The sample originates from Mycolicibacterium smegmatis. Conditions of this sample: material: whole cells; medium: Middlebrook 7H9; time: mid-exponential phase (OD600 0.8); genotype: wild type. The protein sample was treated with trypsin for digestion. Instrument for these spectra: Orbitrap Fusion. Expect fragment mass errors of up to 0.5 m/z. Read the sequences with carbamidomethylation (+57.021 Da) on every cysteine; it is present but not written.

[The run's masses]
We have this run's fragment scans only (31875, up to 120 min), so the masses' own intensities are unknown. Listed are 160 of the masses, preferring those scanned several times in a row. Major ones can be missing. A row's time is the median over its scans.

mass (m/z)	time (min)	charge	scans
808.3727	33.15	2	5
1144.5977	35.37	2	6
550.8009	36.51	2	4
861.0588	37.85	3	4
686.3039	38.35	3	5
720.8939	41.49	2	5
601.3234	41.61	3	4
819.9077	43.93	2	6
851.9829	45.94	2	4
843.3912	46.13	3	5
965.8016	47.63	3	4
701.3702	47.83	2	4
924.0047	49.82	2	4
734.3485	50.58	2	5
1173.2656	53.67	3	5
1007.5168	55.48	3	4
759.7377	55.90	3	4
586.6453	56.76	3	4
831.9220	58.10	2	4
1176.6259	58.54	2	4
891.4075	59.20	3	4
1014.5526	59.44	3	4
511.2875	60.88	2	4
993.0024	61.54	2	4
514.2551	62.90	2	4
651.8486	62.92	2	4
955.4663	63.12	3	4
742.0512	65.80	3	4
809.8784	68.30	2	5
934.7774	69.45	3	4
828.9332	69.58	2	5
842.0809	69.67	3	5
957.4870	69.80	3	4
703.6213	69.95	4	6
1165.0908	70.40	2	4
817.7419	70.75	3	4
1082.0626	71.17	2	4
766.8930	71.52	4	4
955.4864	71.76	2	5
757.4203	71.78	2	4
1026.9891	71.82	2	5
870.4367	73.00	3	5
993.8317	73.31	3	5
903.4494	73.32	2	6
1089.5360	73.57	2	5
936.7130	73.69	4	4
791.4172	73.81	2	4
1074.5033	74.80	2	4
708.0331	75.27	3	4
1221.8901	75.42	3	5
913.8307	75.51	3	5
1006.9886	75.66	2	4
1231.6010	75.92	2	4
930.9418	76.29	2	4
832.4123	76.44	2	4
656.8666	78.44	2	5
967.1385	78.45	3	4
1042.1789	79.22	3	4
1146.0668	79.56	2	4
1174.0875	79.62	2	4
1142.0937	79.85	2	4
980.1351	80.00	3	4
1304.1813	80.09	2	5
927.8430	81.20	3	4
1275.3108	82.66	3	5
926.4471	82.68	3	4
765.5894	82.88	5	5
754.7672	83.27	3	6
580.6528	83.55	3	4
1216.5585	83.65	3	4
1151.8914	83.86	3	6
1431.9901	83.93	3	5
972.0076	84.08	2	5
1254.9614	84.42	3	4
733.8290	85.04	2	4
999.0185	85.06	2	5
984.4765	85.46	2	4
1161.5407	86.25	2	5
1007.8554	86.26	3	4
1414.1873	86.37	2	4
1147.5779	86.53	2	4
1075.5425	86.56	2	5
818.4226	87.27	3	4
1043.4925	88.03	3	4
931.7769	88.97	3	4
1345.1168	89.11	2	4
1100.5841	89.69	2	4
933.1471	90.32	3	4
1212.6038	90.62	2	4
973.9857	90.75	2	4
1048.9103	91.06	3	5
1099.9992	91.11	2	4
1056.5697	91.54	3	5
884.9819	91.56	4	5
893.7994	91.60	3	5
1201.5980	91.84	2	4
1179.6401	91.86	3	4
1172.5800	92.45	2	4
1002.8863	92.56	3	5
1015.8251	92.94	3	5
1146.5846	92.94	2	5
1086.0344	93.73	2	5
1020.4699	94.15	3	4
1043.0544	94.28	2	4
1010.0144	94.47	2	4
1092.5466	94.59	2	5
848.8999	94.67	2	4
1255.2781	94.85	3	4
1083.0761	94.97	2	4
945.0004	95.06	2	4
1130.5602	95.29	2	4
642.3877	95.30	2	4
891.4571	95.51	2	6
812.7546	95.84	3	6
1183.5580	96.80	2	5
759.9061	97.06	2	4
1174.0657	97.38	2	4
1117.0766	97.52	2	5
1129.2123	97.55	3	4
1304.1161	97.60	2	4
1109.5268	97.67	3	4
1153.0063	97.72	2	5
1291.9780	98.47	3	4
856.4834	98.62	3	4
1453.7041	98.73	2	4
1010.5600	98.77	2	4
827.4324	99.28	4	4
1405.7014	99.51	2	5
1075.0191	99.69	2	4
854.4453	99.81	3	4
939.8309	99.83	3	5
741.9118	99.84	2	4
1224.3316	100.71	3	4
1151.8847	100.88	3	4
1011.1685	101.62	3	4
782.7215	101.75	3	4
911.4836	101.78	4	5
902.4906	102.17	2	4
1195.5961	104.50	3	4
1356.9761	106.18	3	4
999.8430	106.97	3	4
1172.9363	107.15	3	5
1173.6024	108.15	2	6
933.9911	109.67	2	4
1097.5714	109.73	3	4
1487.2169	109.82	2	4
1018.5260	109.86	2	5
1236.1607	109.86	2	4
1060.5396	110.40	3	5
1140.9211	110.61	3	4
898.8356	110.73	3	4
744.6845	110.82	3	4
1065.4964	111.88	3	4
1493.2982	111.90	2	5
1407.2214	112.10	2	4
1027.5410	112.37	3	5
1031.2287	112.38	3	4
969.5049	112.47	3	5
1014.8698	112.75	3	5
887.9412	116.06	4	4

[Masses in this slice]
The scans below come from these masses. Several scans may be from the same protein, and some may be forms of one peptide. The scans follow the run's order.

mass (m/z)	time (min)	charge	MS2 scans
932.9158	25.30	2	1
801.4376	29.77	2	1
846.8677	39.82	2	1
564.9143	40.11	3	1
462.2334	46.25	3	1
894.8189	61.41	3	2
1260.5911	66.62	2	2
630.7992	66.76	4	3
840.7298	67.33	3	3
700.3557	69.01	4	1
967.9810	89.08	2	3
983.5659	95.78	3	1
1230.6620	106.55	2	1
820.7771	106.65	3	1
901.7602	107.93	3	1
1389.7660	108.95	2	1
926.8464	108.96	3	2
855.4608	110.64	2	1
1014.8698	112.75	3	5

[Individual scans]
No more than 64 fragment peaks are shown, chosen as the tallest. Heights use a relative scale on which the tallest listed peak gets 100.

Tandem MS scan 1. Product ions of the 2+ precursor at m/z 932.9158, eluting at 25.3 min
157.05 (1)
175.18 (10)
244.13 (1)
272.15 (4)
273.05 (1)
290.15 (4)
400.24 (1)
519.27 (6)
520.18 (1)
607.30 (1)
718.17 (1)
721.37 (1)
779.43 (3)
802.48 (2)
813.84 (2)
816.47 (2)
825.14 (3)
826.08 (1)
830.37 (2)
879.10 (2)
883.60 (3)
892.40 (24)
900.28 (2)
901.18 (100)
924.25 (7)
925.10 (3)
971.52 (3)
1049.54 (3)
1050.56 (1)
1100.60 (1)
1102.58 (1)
Annotation: y1 +R (175.18) | y2 +D (290.15) | y5 +TSE (607.30) | y6 +N (721.37) | y8 +HI (971.52) | b14-18^2+ (779.43)
Candidate: RDAM(ox)FAGEHINTSEDR (prob. 0.90)
Protein: Glucose-6-phosphate isomerase (pgi, A0R3N9)

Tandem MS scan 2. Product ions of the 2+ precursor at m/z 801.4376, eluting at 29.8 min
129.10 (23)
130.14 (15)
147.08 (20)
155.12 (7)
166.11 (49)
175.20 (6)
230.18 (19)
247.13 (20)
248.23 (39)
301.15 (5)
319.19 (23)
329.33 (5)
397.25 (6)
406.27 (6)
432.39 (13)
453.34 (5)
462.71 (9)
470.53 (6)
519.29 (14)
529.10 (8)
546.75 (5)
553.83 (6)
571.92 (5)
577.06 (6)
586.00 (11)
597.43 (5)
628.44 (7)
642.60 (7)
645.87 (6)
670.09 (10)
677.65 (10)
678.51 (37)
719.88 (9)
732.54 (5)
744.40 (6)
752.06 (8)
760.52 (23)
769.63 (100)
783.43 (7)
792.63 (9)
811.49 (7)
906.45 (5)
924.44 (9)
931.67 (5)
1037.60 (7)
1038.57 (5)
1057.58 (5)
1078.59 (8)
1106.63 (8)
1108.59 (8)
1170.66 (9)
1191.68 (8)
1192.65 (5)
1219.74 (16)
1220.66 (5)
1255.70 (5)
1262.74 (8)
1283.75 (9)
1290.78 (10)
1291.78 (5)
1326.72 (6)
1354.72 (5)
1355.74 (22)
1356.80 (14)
Annotation: y1 +K (147.08) | y2 +T (248.23) | y3 +A (319.19) | y4 +L (432.39) | y9 (931.67) | y13 (1355.74) | y13^2+ (678.51) | y14^2+ +M(ox) (752.06) | b2 +VM(ox) (247.13) | b10 (1057.58) | b11 +I (1170.66) | b11^2+ (586.00) | b12 +L (1283.75) | b13 +A (1354.72) | y1-18 (129.10) | y2-18 (230.18) | y3-18 (301.15) | a12 (1255.70) | a13 (1326.72) | precursor-18^2+ (792.63) | y13 M+1 (1356.80)
Candidate: VM(ox)PGNRPTTSILATK (prob. 0.99)
Protein: Glucose-6-phosphate isomerase (pgi, A0R3N9)

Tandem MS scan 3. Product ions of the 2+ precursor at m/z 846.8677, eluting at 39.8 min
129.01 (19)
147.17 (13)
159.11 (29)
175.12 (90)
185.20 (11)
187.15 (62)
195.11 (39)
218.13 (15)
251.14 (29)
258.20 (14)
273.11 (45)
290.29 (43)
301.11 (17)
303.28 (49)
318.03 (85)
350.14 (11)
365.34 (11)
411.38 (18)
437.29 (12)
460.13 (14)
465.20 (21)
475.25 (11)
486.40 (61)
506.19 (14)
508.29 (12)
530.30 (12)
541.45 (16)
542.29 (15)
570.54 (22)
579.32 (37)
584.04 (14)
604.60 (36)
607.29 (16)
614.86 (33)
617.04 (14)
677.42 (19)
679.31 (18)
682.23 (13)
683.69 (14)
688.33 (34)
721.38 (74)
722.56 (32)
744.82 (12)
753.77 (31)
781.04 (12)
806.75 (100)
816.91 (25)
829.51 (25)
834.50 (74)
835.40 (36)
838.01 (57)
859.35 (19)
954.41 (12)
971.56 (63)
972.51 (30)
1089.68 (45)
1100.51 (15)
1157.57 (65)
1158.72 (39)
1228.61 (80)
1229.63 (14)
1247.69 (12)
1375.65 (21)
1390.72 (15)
Relative to scan 1, this peptide measures about 172.10 Da lighter. Shared peaks include scan 1's y1, y2, y5, y6 and y8.
Annotation: y1 +R (175.12) | y2 +D (290.29) | y4 +SE (506.19) | y5 +T (607.29) | y6 +N (721.38) | y7 +I (834.50) | y8 +H (971.56) | y8^2+ (486.40) | y9 +E (1100.51) | y10 +G (1157.57) | y10^2+ (579.32) | y11 +A (1228.61) | y11^2+ (614.86) | y12 +F (1375.65) | y12^2+ (688.33) | y13^2+ +M (753.77) | b2 +DA (187.15) | b4 +MF (465.20) | b8 (859.35) | b9 +I (972.51) | b3-17 (301.11) | a2 (159.11) | a4 (437.29) | a5 (508.29) | b9-18 or y8-17 (954.41) | precursor-18^2+ (838.01) | y6 M+1 (722.56) | y7 M+1 (835.40) | y10 M+1 (1158.72) | y11 M+1 (1229.63)
Candidate: DAMFAGEHINTSEDR (prob. 0.99)
Protein: Glucose-6-phosphate isomerase (pgi, A0R3N9)

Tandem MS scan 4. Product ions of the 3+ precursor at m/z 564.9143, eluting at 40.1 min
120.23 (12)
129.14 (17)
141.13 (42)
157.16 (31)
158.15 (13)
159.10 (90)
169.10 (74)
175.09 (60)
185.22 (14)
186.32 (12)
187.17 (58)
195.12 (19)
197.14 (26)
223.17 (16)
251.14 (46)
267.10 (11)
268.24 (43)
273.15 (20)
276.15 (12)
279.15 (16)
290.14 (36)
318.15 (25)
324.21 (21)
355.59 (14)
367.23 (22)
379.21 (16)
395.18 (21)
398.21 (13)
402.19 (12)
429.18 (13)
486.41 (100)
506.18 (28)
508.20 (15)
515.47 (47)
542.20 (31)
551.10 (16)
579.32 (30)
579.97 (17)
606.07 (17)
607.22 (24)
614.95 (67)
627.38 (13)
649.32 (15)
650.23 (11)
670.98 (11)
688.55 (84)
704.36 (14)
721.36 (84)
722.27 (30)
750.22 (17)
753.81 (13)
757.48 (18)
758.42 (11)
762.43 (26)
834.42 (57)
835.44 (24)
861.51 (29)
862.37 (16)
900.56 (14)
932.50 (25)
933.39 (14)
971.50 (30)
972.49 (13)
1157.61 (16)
Same neutral mass as scan 3, in a different charge state and at about the same time. Recurring here: that scan's y7, y8, y8^2+, y10, y10^2+, y11^2+, y12^2+ and y13^2+.
Annotation: y1 +R (175.09) | y2 +D (290.14) | y4 +SE (506.18) | y5 +T (607.22) | y6 +N (721.36) | y7 +I (834.42) | y8 +H (971.50) | y8^2+ (486.41) | y9^2+ +E (551.10) | y10 +G (1157.61) | y10^2+ (579.32) | y11^2+ +A (614.95) | y12^2+ +F (688.55) | y13^2+ +M (753.81) | b2 +DA (187.17) | b3 +M (318.15) | y1-18 (157.16) | y2-17 (273.15) | y3-17 (402.19) | b2-18 (169.10) | a2 (159.10) | a5 (508.20) | y6-17 or b7-18 (704.36) | F immonium (120.23) | y7 M+1 (835.44)
Candidate: DAMFAGEHINTSEDR (prob. 0.99)
Protein: Glucose-6-phosphate isomerase (pgi, A0R3N9)

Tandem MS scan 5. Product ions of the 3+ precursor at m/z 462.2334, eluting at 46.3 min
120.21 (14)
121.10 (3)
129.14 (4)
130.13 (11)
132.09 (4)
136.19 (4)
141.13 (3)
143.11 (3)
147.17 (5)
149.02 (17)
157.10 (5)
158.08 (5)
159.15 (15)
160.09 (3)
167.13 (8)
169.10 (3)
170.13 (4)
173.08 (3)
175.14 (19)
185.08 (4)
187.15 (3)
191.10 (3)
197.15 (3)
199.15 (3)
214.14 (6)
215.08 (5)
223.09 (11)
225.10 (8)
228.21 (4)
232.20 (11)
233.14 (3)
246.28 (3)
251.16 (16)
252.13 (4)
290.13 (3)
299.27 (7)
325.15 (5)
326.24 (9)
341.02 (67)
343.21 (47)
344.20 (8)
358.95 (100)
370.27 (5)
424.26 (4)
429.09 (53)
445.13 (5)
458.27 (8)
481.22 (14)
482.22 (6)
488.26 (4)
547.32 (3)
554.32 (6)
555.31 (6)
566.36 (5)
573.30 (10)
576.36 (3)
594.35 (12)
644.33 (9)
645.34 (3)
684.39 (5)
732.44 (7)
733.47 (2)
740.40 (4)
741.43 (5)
Annotation: y1 +R (175.14) | y3 +PA (343.21) | y4 +D (458.27) | y5 +D (573.30) | y6 +A (644.33) | b2 +HL (251.16) | b4 +TE (481.22) | b5 +L (594.35) | b6 +F (741.43) | y1-18 (157.10) | y2-18 (228.21) | y3-17 (326.24) | y5-18 (555.31) | b5-18 (576.36) | a2 (223.09) | F immonium (120.21) | y6 M+1 (645.34)
Candidate: HLTELFADDPAR (prob. 0.99)
Protein: Glucose-6-phosphate isomerase (pgi, A0R3N9)

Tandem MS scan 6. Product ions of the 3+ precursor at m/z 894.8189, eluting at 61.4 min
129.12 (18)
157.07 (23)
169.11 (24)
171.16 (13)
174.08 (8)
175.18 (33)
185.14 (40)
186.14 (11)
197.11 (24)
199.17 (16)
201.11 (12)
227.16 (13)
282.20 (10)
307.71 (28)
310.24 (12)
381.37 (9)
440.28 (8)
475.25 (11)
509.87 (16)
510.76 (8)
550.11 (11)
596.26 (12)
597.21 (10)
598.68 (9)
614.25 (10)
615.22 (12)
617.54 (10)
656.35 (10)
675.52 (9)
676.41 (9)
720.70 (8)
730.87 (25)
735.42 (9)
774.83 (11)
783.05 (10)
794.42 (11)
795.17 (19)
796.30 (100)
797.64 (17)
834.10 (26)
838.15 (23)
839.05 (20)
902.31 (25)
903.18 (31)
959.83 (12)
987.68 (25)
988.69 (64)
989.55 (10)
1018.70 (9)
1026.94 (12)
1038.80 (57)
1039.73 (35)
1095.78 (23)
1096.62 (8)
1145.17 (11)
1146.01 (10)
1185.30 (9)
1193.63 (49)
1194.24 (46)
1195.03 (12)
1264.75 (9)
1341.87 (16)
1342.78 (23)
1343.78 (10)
Annotation: y1 +R (175.18) | y5 (614.25) | y5^2+ (307.71) | y9 (1018.70) | y9^2+ (509.87) | y15^2+ (794.42) | y16^2+ +S (838.15) | y17^2+ +K (902.31) | y18^2+ +D (959.83) | y20^2+ +TG (1038.80) | b2 +AL (185.14) | b11 (1095.78) | y1-18 or a2 (157.07) | b11 M+1 (1096.62)
Candidate: ALLPVLTGDKSPAAQSDTSTDALVRR (prob. 0.90)
Protein: Glucose-6-phosphate isomerase (pgi, A0R3N9)

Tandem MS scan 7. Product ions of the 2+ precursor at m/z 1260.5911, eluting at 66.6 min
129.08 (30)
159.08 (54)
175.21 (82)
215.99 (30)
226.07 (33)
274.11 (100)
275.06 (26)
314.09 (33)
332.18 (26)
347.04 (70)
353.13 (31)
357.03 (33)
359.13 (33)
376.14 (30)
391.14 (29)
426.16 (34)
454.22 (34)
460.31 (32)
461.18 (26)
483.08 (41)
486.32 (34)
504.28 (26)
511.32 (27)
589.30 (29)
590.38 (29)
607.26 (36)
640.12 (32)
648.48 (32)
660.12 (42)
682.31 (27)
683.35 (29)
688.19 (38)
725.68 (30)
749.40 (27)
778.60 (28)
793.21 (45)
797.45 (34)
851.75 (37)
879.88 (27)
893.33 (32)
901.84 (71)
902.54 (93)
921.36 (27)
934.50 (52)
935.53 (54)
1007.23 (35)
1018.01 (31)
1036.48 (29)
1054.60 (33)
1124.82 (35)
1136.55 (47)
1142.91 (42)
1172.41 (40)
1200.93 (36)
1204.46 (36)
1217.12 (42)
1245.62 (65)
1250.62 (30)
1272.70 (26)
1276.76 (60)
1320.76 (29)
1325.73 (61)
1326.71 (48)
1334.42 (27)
Annotation: y1 +R (175.21) | y4 +IGD (460.31) | y5 +E (589.30) | y7 +HA (797.45) | y8 +H (934.50) | y10 +SD (1136.55) | y12 +AL (1320.76) | y22^2+ (1217.12) | b3 +SAD (274.11) | b10-18 (1054.60)
Candidate: SADITETPAWQALSDHHAEIGDR (prob. 0.99)
Protein: Glucose-6-phosphate isomerase (pgi, A0R3N9)

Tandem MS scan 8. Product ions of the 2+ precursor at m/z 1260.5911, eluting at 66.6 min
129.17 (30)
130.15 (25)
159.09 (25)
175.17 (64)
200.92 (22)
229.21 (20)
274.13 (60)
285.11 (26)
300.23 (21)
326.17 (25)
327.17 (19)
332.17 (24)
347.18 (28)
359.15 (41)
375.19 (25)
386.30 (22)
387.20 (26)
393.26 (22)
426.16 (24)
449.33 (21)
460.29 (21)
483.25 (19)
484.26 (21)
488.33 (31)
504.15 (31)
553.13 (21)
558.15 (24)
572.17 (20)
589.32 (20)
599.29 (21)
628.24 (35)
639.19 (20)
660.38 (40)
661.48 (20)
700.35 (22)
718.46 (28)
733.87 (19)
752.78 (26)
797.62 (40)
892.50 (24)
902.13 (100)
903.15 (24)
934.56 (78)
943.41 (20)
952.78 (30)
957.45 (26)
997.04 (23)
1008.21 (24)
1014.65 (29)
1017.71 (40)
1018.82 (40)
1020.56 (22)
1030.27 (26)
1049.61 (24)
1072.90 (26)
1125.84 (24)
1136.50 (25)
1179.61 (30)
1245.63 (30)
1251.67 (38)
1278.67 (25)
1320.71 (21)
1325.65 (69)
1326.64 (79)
Same precursor as scan 7 and at about the same time. Recurring here: that scan's b3, y1, y4, y5, y7, y8, y10 and y12.
Annotation: y1 +R (175.17) | y3 +GD (347.18) | y4 +I (460.29) | y5 +E (589.32) | y6 +A (660.38) | y7 +H (797.62) | y8 +H (934.56) | y9 +D (1049.61) | y10 +S (1136.50) | y12 +AL (1320.71) | y16^2+ (902.13) | y17^2+ +T (952.78) | b3 +SAD (274.13) | b4 +I (387.20) | b5 +T (488.33) | b7 +ET (718.46) | y18-18^2+ (1008.21) | b6-18 (599.29) | b7-18 (700.35) | precursor-18^2+ (1251.67) | y6 M+1 (661.48)
Candidate: SADITETPAWQALSDHHAEIGDR (prob. 0.99)
Protein: Glucose-6-phosphate isomerase (pgi, A0R3N9)

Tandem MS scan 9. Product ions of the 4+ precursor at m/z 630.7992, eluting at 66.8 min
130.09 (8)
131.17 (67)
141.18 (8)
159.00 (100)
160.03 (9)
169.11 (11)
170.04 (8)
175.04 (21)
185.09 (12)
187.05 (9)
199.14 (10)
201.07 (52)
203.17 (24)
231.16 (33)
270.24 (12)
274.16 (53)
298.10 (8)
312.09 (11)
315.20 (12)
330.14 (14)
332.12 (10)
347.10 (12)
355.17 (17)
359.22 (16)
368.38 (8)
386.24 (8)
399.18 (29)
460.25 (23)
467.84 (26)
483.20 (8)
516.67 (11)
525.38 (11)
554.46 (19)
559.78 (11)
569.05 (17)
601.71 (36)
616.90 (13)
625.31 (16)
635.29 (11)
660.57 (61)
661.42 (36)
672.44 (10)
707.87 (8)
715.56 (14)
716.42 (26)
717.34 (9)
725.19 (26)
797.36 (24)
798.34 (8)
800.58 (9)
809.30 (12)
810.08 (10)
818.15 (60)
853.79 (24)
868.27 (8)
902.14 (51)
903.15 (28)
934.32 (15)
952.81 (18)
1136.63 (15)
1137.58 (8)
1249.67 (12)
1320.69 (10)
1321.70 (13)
The same neutral mass as scan 7, at another charge and at about the same time. Shared peaks include that scan's b3, y1, y4, y7, y8, y10 and y12.
Annotation: y1 +R (175.04) | y3 +GD (347.10) | y4 +I (460.25) | y7 +HAE (797.36) | y8 +H (934.32) | y8^2+ (467.84) | y9^2+ +D (525.38) | y10 +S (1136.63) | y11 +L (1249.67) | y11^2+ (625.31) | y12 +A (1320.69) | y13^2+ +Q (725.19) | y14^2+ +W (818.15) | y16^2+ +PA (902.14) | y16^3+ (601.71) | y17^2+ +T (952.81) | b3 +SAD (274.16) | y3-17 (330.14) | b9-18 (868.27) | a2 (131.17) | a4 (359.22) | y12^2+ or y6 (660.57) | y7 M+1 (798.34) | y10 M+1 (1137.58)
Candidate: SADITETPAWQALSDHHAEIGDR (prob. 0.99)
Protein: Glucose-6-phosphate isomerase (pgi, A0R3N9)

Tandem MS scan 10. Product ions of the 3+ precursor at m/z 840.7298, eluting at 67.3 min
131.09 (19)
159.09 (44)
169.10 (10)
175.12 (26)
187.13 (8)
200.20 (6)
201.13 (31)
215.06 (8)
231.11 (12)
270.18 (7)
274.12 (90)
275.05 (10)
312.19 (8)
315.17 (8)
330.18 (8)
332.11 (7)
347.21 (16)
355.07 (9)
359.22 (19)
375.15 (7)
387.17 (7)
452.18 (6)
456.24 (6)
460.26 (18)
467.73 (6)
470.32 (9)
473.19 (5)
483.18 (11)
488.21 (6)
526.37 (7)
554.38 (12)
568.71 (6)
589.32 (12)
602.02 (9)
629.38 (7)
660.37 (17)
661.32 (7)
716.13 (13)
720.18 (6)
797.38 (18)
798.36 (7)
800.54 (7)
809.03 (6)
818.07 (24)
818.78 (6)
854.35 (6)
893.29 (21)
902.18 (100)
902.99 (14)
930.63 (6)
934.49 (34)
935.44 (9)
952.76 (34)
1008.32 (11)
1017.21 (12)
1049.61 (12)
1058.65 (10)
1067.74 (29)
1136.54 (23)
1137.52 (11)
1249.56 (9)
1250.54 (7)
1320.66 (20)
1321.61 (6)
The same neutral mass as scan 7, at another charge. Shared peaks include that scan's b3, y1, y4, y5, y7, y8, y10 and y12.
Annotation: y1 +R (175.12) | y3 +GD (347.21) | y4 +I (460.26) | y4^2+ (231.11) | y5 +E (589.32) | y6 +A (660.37) | y7 +H (797.38) | y8 +H (934.49) | y8^2+ (467.73) | y9 +D (1049.61) | y10 +S (1136.54) | y10^2+ (568.71) | y11 +L (1249.56) | y12 +A (1320.66) | y14^2+ +WQ (818.07) | y16^2+ +PA (902.18) | y16^3+ (602.02) | y17^2+ +T (952.76) | y18^2+ +E (1017.21) | y19^2+ +T (1067.74) | b3 +SAD (274.12) | b4 +I (387.17) | b5 +T (488.21) | y3-17 (330.18) | y14-18^2+ (809.03) | y19-18^2+ (1058.65) | b5-18 (470.32) | a2 (131.09) | a4 (359.22) | y6 M+1 (661.32) | y7 M+1 (798.36) | y8 M+1 (935.44) | y10 M+1 (1137.52) | y11 M+1 (1250.54) | y12 M+1 (1321.61)
Candidate: SADITETPAWQALSDHHAEIGDR (prob. 0.99)
Protein: Glucose-6-phosphate isomerase (pgi, A0R3N9)

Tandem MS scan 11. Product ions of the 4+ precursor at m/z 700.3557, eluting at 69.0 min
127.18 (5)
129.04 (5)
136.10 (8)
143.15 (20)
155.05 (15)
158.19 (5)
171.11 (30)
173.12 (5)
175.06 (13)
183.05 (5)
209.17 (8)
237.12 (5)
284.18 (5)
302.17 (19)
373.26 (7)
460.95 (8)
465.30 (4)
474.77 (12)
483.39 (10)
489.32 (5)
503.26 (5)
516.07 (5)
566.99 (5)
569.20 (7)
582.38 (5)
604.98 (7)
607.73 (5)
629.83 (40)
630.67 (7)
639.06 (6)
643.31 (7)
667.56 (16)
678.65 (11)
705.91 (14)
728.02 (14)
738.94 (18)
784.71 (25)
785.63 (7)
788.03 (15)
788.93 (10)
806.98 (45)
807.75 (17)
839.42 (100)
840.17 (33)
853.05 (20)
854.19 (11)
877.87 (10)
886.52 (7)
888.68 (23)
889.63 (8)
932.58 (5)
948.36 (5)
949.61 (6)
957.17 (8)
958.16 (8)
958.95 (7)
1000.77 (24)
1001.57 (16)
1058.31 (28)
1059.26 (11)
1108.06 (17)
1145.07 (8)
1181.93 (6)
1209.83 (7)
Annotation: y1 +R (175.06) | y8^2+ (483.39) | y11^2+ +AGD (604.98) | y12^2+ +F (678.65) | y13^2+ +V (728.02) | y14^2+ +L (784.71) | y15^2+ +H (853.05) | y16^2+ +A (888.68) | y17^2+ +H (957.17) | y18^2+ +S (1000.77) | y18^3+ (667.56) | y19^2+ +D (1058.31) | y19^3+ (705.91) | y20^3+ +V (738.94) | y21^3+ +F (788.03) | y22^2+ +G (1209.83) | y22^3+ (806.98) | y23^3+ +P (839.42) | b2 +AV (171.11) | b3 +I (284.18) | b9 (886.52) | y1-17 (158.19) | a2 (143.15)
Candidate: AVIPGFVDSHAHLVFAGDRSEEFAAR (prob. 0.99)
Protein: Imidazolonepropionase (hutI, A0QRN6)

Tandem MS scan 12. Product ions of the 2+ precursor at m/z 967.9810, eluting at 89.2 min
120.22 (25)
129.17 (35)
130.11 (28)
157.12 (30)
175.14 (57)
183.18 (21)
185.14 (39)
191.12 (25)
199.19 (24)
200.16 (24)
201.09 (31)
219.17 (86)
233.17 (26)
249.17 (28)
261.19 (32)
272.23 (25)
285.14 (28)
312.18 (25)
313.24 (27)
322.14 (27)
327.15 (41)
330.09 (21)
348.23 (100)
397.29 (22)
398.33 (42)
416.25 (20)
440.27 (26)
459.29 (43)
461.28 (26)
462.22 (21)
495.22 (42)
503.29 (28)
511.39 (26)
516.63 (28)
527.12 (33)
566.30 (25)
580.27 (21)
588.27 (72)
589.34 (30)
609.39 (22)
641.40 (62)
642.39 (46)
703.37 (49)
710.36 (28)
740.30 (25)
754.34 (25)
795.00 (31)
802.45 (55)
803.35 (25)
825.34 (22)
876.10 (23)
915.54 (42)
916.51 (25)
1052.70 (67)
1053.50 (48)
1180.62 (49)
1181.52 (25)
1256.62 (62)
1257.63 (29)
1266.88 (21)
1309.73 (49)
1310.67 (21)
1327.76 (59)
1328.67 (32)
Annotation: y1 +R (175.14) | y2 +F (322.14) | y3 +H (459.29) | y4 +E (588.27) | y5 +D (703.37) | y6 +V (802.45) | y7 +I (915.54) | y8 +H (1052.70) | y8^2+ (527.12) | y10 +GF (1256.62) | y11 +A (1327.76) | b2 +FA (219.17) | b3 +E (348.23) | b4 +F (495.22) | y1-18 (157.12) | b2-18 (201.09) | b3-18 (330.09) | a2 (191.12) | a5 (580.27) | y4 M+1 (589.34) | y6 M+1 (803.35) | y7 M+1 (916.51) | y8 M+1 (1053.50) | y10 M+1 (1257.63) | y11 M+1 (1328.67)
Candidate: FAEFLAGFHIVDEHFR (prob. 0.99)
Protein: Glucose-6-phosphate isomerase (pgi, A0R3N9)

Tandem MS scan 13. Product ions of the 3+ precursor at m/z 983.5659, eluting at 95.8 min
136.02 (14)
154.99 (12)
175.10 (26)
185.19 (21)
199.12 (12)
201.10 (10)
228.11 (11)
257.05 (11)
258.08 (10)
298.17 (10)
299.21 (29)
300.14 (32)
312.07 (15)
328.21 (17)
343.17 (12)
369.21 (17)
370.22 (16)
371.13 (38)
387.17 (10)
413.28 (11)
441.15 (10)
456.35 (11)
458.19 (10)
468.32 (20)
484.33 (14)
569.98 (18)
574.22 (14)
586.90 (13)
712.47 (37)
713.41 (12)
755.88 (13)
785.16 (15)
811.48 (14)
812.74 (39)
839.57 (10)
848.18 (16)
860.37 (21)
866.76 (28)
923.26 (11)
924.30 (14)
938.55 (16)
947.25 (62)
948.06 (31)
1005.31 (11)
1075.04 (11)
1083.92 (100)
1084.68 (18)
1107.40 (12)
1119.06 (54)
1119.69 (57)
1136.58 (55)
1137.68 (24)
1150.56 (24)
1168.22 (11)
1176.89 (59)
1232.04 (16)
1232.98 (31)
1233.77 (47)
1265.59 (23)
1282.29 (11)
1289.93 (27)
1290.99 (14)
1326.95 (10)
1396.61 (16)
Annotation: y1 +R (175.10) | y3 +VL (387.17) | y4 +A (458.19) | y16^2+ (866.76) | y17^2+ +I (923.26) | y20^2+ +PSH (1083.92) | y21^2+ +A (1119.06) | y22^2+ +D (1176.89) | y22^3+ (785.16) | y23^2+ +L (1232.98) | y24^2+ +L (1289.93) | y24^3+ (860.37) | b3 +ADL (300.14) | b4 +A (371.13) | b5 +L (484.33) | b7 +LD (712.47) | y3-18 (369.21) | a4 (343.17) | Y immonium (136.02) | b7 M+1 (713.41)
Candidate: ADLALLDAPSHIHLAYRPGVPLVAAVLR (prob. 0.90)
Protein: Imidazolonepropionase (hutI, A0QRN6)

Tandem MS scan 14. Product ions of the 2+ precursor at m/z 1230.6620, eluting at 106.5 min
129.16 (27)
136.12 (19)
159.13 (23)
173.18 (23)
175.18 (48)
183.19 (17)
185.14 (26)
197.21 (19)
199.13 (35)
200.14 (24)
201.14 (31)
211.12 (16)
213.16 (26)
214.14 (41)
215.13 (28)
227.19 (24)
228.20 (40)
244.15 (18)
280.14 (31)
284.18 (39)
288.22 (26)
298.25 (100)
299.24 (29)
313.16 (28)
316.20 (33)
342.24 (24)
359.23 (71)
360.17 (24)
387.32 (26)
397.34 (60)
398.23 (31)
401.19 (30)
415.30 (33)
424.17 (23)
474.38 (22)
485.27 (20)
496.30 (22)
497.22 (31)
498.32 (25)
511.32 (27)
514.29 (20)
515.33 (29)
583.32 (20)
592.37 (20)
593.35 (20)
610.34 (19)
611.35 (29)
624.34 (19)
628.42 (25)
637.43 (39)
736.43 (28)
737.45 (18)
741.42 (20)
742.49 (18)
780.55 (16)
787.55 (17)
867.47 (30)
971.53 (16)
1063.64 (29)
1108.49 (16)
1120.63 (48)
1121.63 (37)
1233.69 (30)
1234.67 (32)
Annotation: y1 +R (175.18) | y3 +AL (359.23) | y4 +D (474.38) | y5 +Y (637.43) | y6 +V (736.43) | y7 +M (867.47) | y9 +PV (1063.64) | y10 +G (1120.63) | y11 +L (1233.69) | b2 +IT (215.13) | b3 +T (316.20) | b4 +V (415.30) | b5 +V (514.29) | b6 +N (628.42) | b7 +I (741.42) | y3-17 (342.24) | b2-18 (197.21) | b3-18 (298.25) | b4-18 (397.34) | b5-18 (496.30) | b6-18 (610.34) | b6-17 (611.35) | b8-18 (780.55) | a4 (387.32) | y2 or a3 (288.22) | Y immonium (136.12) | y3 M+1 (360.17) | y10 M+1 (1121.63)
Candidate: ITTVVNIGIGGSDLGPVMVYDALR (prob. 0.99)
Protein: Glucose-6-phosphate isomerase (pgi, A0R3N9)

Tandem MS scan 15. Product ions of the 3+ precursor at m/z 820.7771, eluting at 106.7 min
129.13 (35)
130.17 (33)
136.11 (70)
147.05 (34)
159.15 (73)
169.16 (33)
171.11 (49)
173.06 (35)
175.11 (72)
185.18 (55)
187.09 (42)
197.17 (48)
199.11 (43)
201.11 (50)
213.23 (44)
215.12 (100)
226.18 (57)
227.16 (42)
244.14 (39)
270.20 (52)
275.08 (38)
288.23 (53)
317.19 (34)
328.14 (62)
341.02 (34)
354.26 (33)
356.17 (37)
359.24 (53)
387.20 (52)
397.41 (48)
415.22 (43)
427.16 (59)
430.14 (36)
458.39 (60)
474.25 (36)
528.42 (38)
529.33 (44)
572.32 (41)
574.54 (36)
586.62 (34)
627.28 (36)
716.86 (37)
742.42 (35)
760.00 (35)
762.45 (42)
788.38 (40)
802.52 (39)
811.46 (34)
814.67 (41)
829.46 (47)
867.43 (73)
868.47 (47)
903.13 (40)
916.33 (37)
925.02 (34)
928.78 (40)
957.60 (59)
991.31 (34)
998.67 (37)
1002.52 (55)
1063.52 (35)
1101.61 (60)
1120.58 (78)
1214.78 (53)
The same neutral mass as scan 14, at another charge and at about the same time. The peaks in common include that scan's b2, b4, y1, y3, y4, y7, y9 and y10.
Annotation: y1 +R (175.11) | y2 +L (288.23) | y3 +A (359.24) | y4 +D (474.25) | y7 +MVY (867.43) | y9 +PV (1063.52) | y10 +G (1120.58) | b2 +IT (215.12) | b4 +TV (415.22) | y2-18 (270.20) | a2 (187.09) | Y immonium (136.11) | y7 M+1 (868.47)
Candidate: ITTVVNIGIGGSDLGPVMVYDALR (prob. 0.90)
Protein: Glucose-6-phosphate isomerase (pgi, A0R3N9)

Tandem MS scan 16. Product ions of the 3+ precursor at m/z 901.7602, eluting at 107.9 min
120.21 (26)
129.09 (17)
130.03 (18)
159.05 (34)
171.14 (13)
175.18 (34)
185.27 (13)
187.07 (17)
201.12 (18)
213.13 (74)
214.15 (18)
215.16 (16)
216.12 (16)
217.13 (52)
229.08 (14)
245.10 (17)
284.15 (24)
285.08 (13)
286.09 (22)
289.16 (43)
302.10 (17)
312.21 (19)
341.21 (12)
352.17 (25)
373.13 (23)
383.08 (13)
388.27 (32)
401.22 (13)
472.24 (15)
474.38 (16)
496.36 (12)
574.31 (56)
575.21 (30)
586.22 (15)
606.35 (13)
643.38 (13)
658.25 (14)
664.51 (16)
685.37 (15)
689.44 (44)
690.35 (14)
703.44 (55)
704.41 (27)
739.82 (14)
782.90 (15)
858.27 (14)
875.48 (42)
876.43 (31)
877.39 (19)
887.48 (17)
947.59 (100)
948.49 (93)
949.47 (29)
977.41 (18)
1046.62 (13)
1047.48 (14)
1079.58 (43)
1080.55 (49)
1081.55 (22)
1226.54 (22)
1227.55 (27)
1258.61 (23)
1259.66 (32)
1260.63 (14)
Annotation: y1 +R (175.18) | y3 +GG (289.16) | y4 +V (388.27) | y5 +W (574.31) | y6 +D (689.44) | y7 +W (875.48) | y9 +GF (1079.58) | y10 +F (1226.54) | b3 +KLV (341.21) | b3^2+ (171.14) | F immonium (120.21) | W immonium (159.05) | y6 M+1 (690.35)
Candidate: KLVDEFGINTDNMFGFWDWVGGR (prob. 0.90)
Protein: Glucose-6-phosphate isomerase (pgi, A0R3N9)

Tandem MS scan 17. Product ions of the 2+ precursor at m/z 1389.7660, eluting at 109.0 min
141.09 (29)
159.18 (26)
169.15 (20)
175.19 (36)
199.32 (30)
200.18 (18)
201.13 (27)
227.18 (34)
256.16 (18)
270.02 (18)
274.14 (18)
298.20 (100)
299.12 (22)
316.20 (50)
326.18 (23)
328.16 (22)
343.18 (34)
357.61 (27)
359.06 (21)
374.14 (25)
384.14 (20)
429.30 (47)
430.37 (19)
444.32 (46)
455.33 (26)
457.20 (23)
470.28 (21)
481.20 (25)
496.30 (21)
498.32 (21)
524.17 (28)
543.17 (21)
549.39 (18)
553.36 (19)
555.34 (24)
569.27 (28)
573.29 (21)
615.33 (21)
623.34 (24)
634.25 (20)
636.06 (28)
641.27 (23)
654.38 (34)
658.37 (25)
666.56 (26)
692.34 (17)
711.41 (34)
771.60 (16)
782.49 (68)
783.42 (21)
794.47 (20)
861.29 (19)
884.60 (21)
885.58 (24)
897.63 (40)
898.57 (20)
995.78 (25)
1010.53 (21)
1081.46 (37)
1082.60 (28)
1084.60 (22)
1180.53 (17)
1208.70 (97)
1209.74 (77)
Annotation: y4 (444.32) | y6 +PL (654.38) | y7 +G (711.41) | y8 +A (782.49) | y9 +D (897.63) | y12 +PTL (1208.70) | b3 +TTL (316.20) | b4 +L (429.30) | b8 (884.60) | b3-18 (298.20) | y1 or a2 (175.19) | b10-18 or y10 (1010.53) | y8 M+1 (783.42) | y9 M+1 (898.57) | y12 M+1 (1209.74)
Candidate: TTLLIDNIGSLVTNDPTLDAGPLGVLR (prob. 0.90)
Protein: Imidazolonepropionase (hutI, A0QRN6)

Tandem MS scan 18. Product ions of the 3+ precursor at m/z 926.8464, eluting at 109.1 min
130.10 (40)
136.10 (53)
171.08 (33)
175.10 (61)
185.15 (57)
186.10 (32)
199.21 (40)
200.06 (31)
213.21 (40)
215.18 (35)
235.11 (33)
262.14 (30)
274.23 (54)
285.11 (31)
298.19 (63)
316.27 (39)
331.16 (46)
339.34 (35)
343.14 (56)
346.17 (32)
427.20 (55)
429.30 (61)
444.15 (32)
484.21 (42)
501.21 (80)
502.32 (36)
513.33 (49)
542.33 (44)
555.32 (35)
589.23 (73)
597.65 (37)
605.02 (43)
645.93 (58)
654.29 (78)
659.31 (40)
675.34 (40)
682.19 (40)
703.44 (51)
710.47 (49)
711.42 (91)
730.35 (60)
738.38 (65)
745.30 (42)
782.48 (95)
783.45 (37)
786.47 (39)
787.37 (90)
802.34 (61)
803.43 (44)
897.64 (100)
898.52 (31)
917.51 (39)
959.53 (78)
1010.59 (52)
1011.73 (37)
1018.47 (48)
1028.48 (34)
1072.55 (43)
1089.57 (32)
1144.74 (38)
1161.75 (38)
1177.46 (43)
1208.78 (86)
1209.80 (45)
Same neutral mass as scan 17, in a different charge state and at about the same time. The peaks in common include that scan's b3, b4, y4, y6, y7, y8, y9 and y12.
Annotation: y1 +R (175.10) | y4 +GVL (444.15) | y6 +PL (654.29) | y7 +G (711.42) | y8 +A (782.48) | y9 +D (897.64) | y10 +L (1010.59) | y12 +PT (1208.78) | b3 +TTL (316.27) | b4 +L (429.30) | b5 +I (542.33) | b10 (1028.48) | y8 M+1 (783.45) | y9 M+1 (898.52) | y10 M+1 (1011.73) | y12 M+1 (1209.80)
Candidate: TTLLIDNIGSLVTNDPTLDAGPLGVLR (prob. 0.90)
Protein: Imidazolonepropionase (hutI, A0QRN6)

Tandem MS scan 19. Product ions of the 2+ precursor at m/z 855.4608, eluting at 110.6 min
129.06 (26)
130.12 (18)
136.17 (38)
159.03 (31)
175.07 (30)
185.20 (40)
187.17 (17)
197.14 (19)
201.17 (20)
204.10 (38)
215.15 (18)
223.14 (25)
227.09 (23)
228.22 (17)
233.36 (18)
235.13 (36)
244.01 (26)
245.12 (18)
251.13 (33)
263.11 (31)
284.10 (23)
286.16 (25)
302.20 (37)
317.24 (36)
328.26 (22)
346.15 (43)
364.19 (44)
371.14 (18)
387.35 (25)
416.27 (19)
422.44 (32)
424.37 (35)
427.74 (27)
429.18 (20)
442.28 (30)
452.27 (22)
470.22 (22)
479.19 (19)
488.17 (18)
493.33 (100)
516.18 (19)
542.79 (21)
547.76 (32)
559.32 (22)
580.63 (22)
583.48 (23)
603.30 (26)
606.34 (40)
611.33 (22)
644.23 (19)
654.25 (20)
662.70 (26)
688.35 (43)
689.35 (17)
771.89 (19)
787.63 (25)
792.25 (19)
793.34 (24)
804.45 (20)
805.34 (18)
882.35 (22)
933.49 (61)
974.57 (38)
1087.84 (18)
Annotation: y2 +GK (204.10) | y3 +I (317.24) | y4 +V (416.27) | y8 (804.45) | y10 +GL (974.57) | y11 +I (1087.84) | b2 +YS (251.13) | b8 (793.34) | y1-18 (129.06) | y2-17 (187.17) | y5-17 (470.22) | a2 (223.14)
Candidate: YSVDSAIGLSVMAVIGK (prob. 0.99)
Protein: Glucose-6-phosphate isomerase (pgi, A0R3N9)

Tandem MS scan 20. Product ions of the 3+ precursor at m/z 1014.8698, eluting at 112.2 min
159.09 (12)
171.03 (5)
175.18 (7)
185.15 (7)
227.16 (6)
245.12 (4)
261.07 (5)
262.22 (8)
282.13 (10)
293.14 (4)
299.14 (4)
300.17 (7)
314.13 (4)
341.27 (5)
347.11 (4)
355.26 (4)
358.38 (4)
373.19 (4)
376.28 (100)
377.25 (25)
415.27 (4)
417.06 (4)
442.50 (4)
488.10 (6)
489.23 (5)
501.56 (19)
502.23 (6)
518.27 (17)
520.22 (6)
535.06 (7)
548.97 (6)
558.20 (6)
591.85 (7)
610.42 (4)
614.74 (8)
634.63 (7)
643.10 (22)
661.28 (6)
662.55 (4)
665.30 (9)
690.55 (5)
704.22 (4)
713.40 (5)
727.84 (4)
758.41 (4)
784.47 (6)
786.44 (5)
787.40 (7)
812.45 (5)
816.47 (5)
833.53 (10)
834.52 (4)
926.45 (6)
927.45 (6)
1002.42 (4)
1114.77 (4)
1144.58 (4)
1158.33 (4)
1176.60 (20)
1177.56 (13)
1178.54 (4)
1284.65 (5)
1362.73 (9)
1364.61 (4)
Annotation: y1 +R (175.18) | y2 +S (262.22) | y5 +GAQ (518.27) | y6 +F (665.30) | y7 +F (812.45) | y8 +N (926.45) | y10 +YS (1176.60) | y11 +W (1362.73) | b5 (520.22) | b8 +QNA (833.53) | b10^2+ +PA (501.56) | b11 +L (1114.77) | b12^2+ +L (614.74) | b13 +G (1284.65) | b13^2+ (643.10) | b16^2+ +LIG (784.47) | b5-18 (502.23) | b8-17 (816.47) | W immonium (159.09) | b8 M+1 (834.52) | y10 M+1 (1177.56)
Candidate: TAPLHQNAPALLGLIGLWYSNFFGAQSR (prob. 0.99)
Protein: Glucose-6-phosphate isomerase (pgi, A0R3N9)

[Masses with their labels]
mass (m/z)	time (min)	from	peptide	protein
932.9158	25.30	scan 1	RDAM(ox)FAGEHINTSEDR	pgi
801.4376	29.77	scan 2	VM(ox)PGNRPTTSILATK	pgi
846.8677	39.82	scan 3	DAMFAGEHINTSEDR	pgi
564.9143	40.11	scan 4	DAMFAGEHINTSEDR	pgi
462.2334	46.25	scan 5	HLTELFADDPAR	pgi
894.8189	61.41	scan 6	ALLPVLTGDKSPAAQSDTSTDALVRR	pgi
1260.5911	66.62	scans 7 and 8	SADITETPAWQALSDHHAEIGDR	pgi
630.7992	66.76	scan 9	SADITETPAWQALSDHHAEIGDR	pgi
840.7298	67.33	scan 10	SADITETPAWQALSDHHAEIGDR	pgi
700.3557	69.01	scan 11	AVIPGFVDSHAHLVFAGDRSEEFAAR	hutI
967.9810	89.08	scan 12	FAEFLAGFHIVDEHFR	pgi
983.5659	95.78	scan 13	ADLALLDAPSHIHLAYRPGVPLVAAVLR	hutI
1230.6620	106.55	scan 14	ITTVVNIGIGGSDLGPVMVYDALR	pgi
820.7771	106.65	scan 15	ITTVVNIGIGGSDLGPVMVYDALR	pgi
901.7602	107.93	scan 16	KLVDEFGINTDNMFGFWDWVGGR	pgi
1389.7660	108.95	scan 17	TTLLIDNIGSLVTNDPTLDAGPLGVLR	hutI
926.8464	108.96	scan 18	TTLLIDNIGSLVTNDPTLDAGPLGVLR	hutI
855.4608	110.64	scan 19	YSVDSAIGLSVMAVIGK	pgi
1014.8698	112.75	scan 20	TAPLHQNAPALLGLIGLWYSNFFGAQSR	pgi

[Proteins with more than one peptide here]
- Scans 1, 2, 3, 4, 5, 6, 7, 8, 9, 10, 12, 14, 15, 16, 19 and 20: 11 peptides of Glucose-6-phosphate isomerase (pgi, A0R3N9). These scans cover residues 2-36, 77-92, 145-168, 246-285, 288-331, 458-472 and 515-540 of its 549 residues.
- Scans 11, 13, 17 and 18: 3 peptides of Imidazolonepropionase (hutI, A0QRN6). These scans cover residues 2-28, 61-86 and 356-383 of its 396 residues.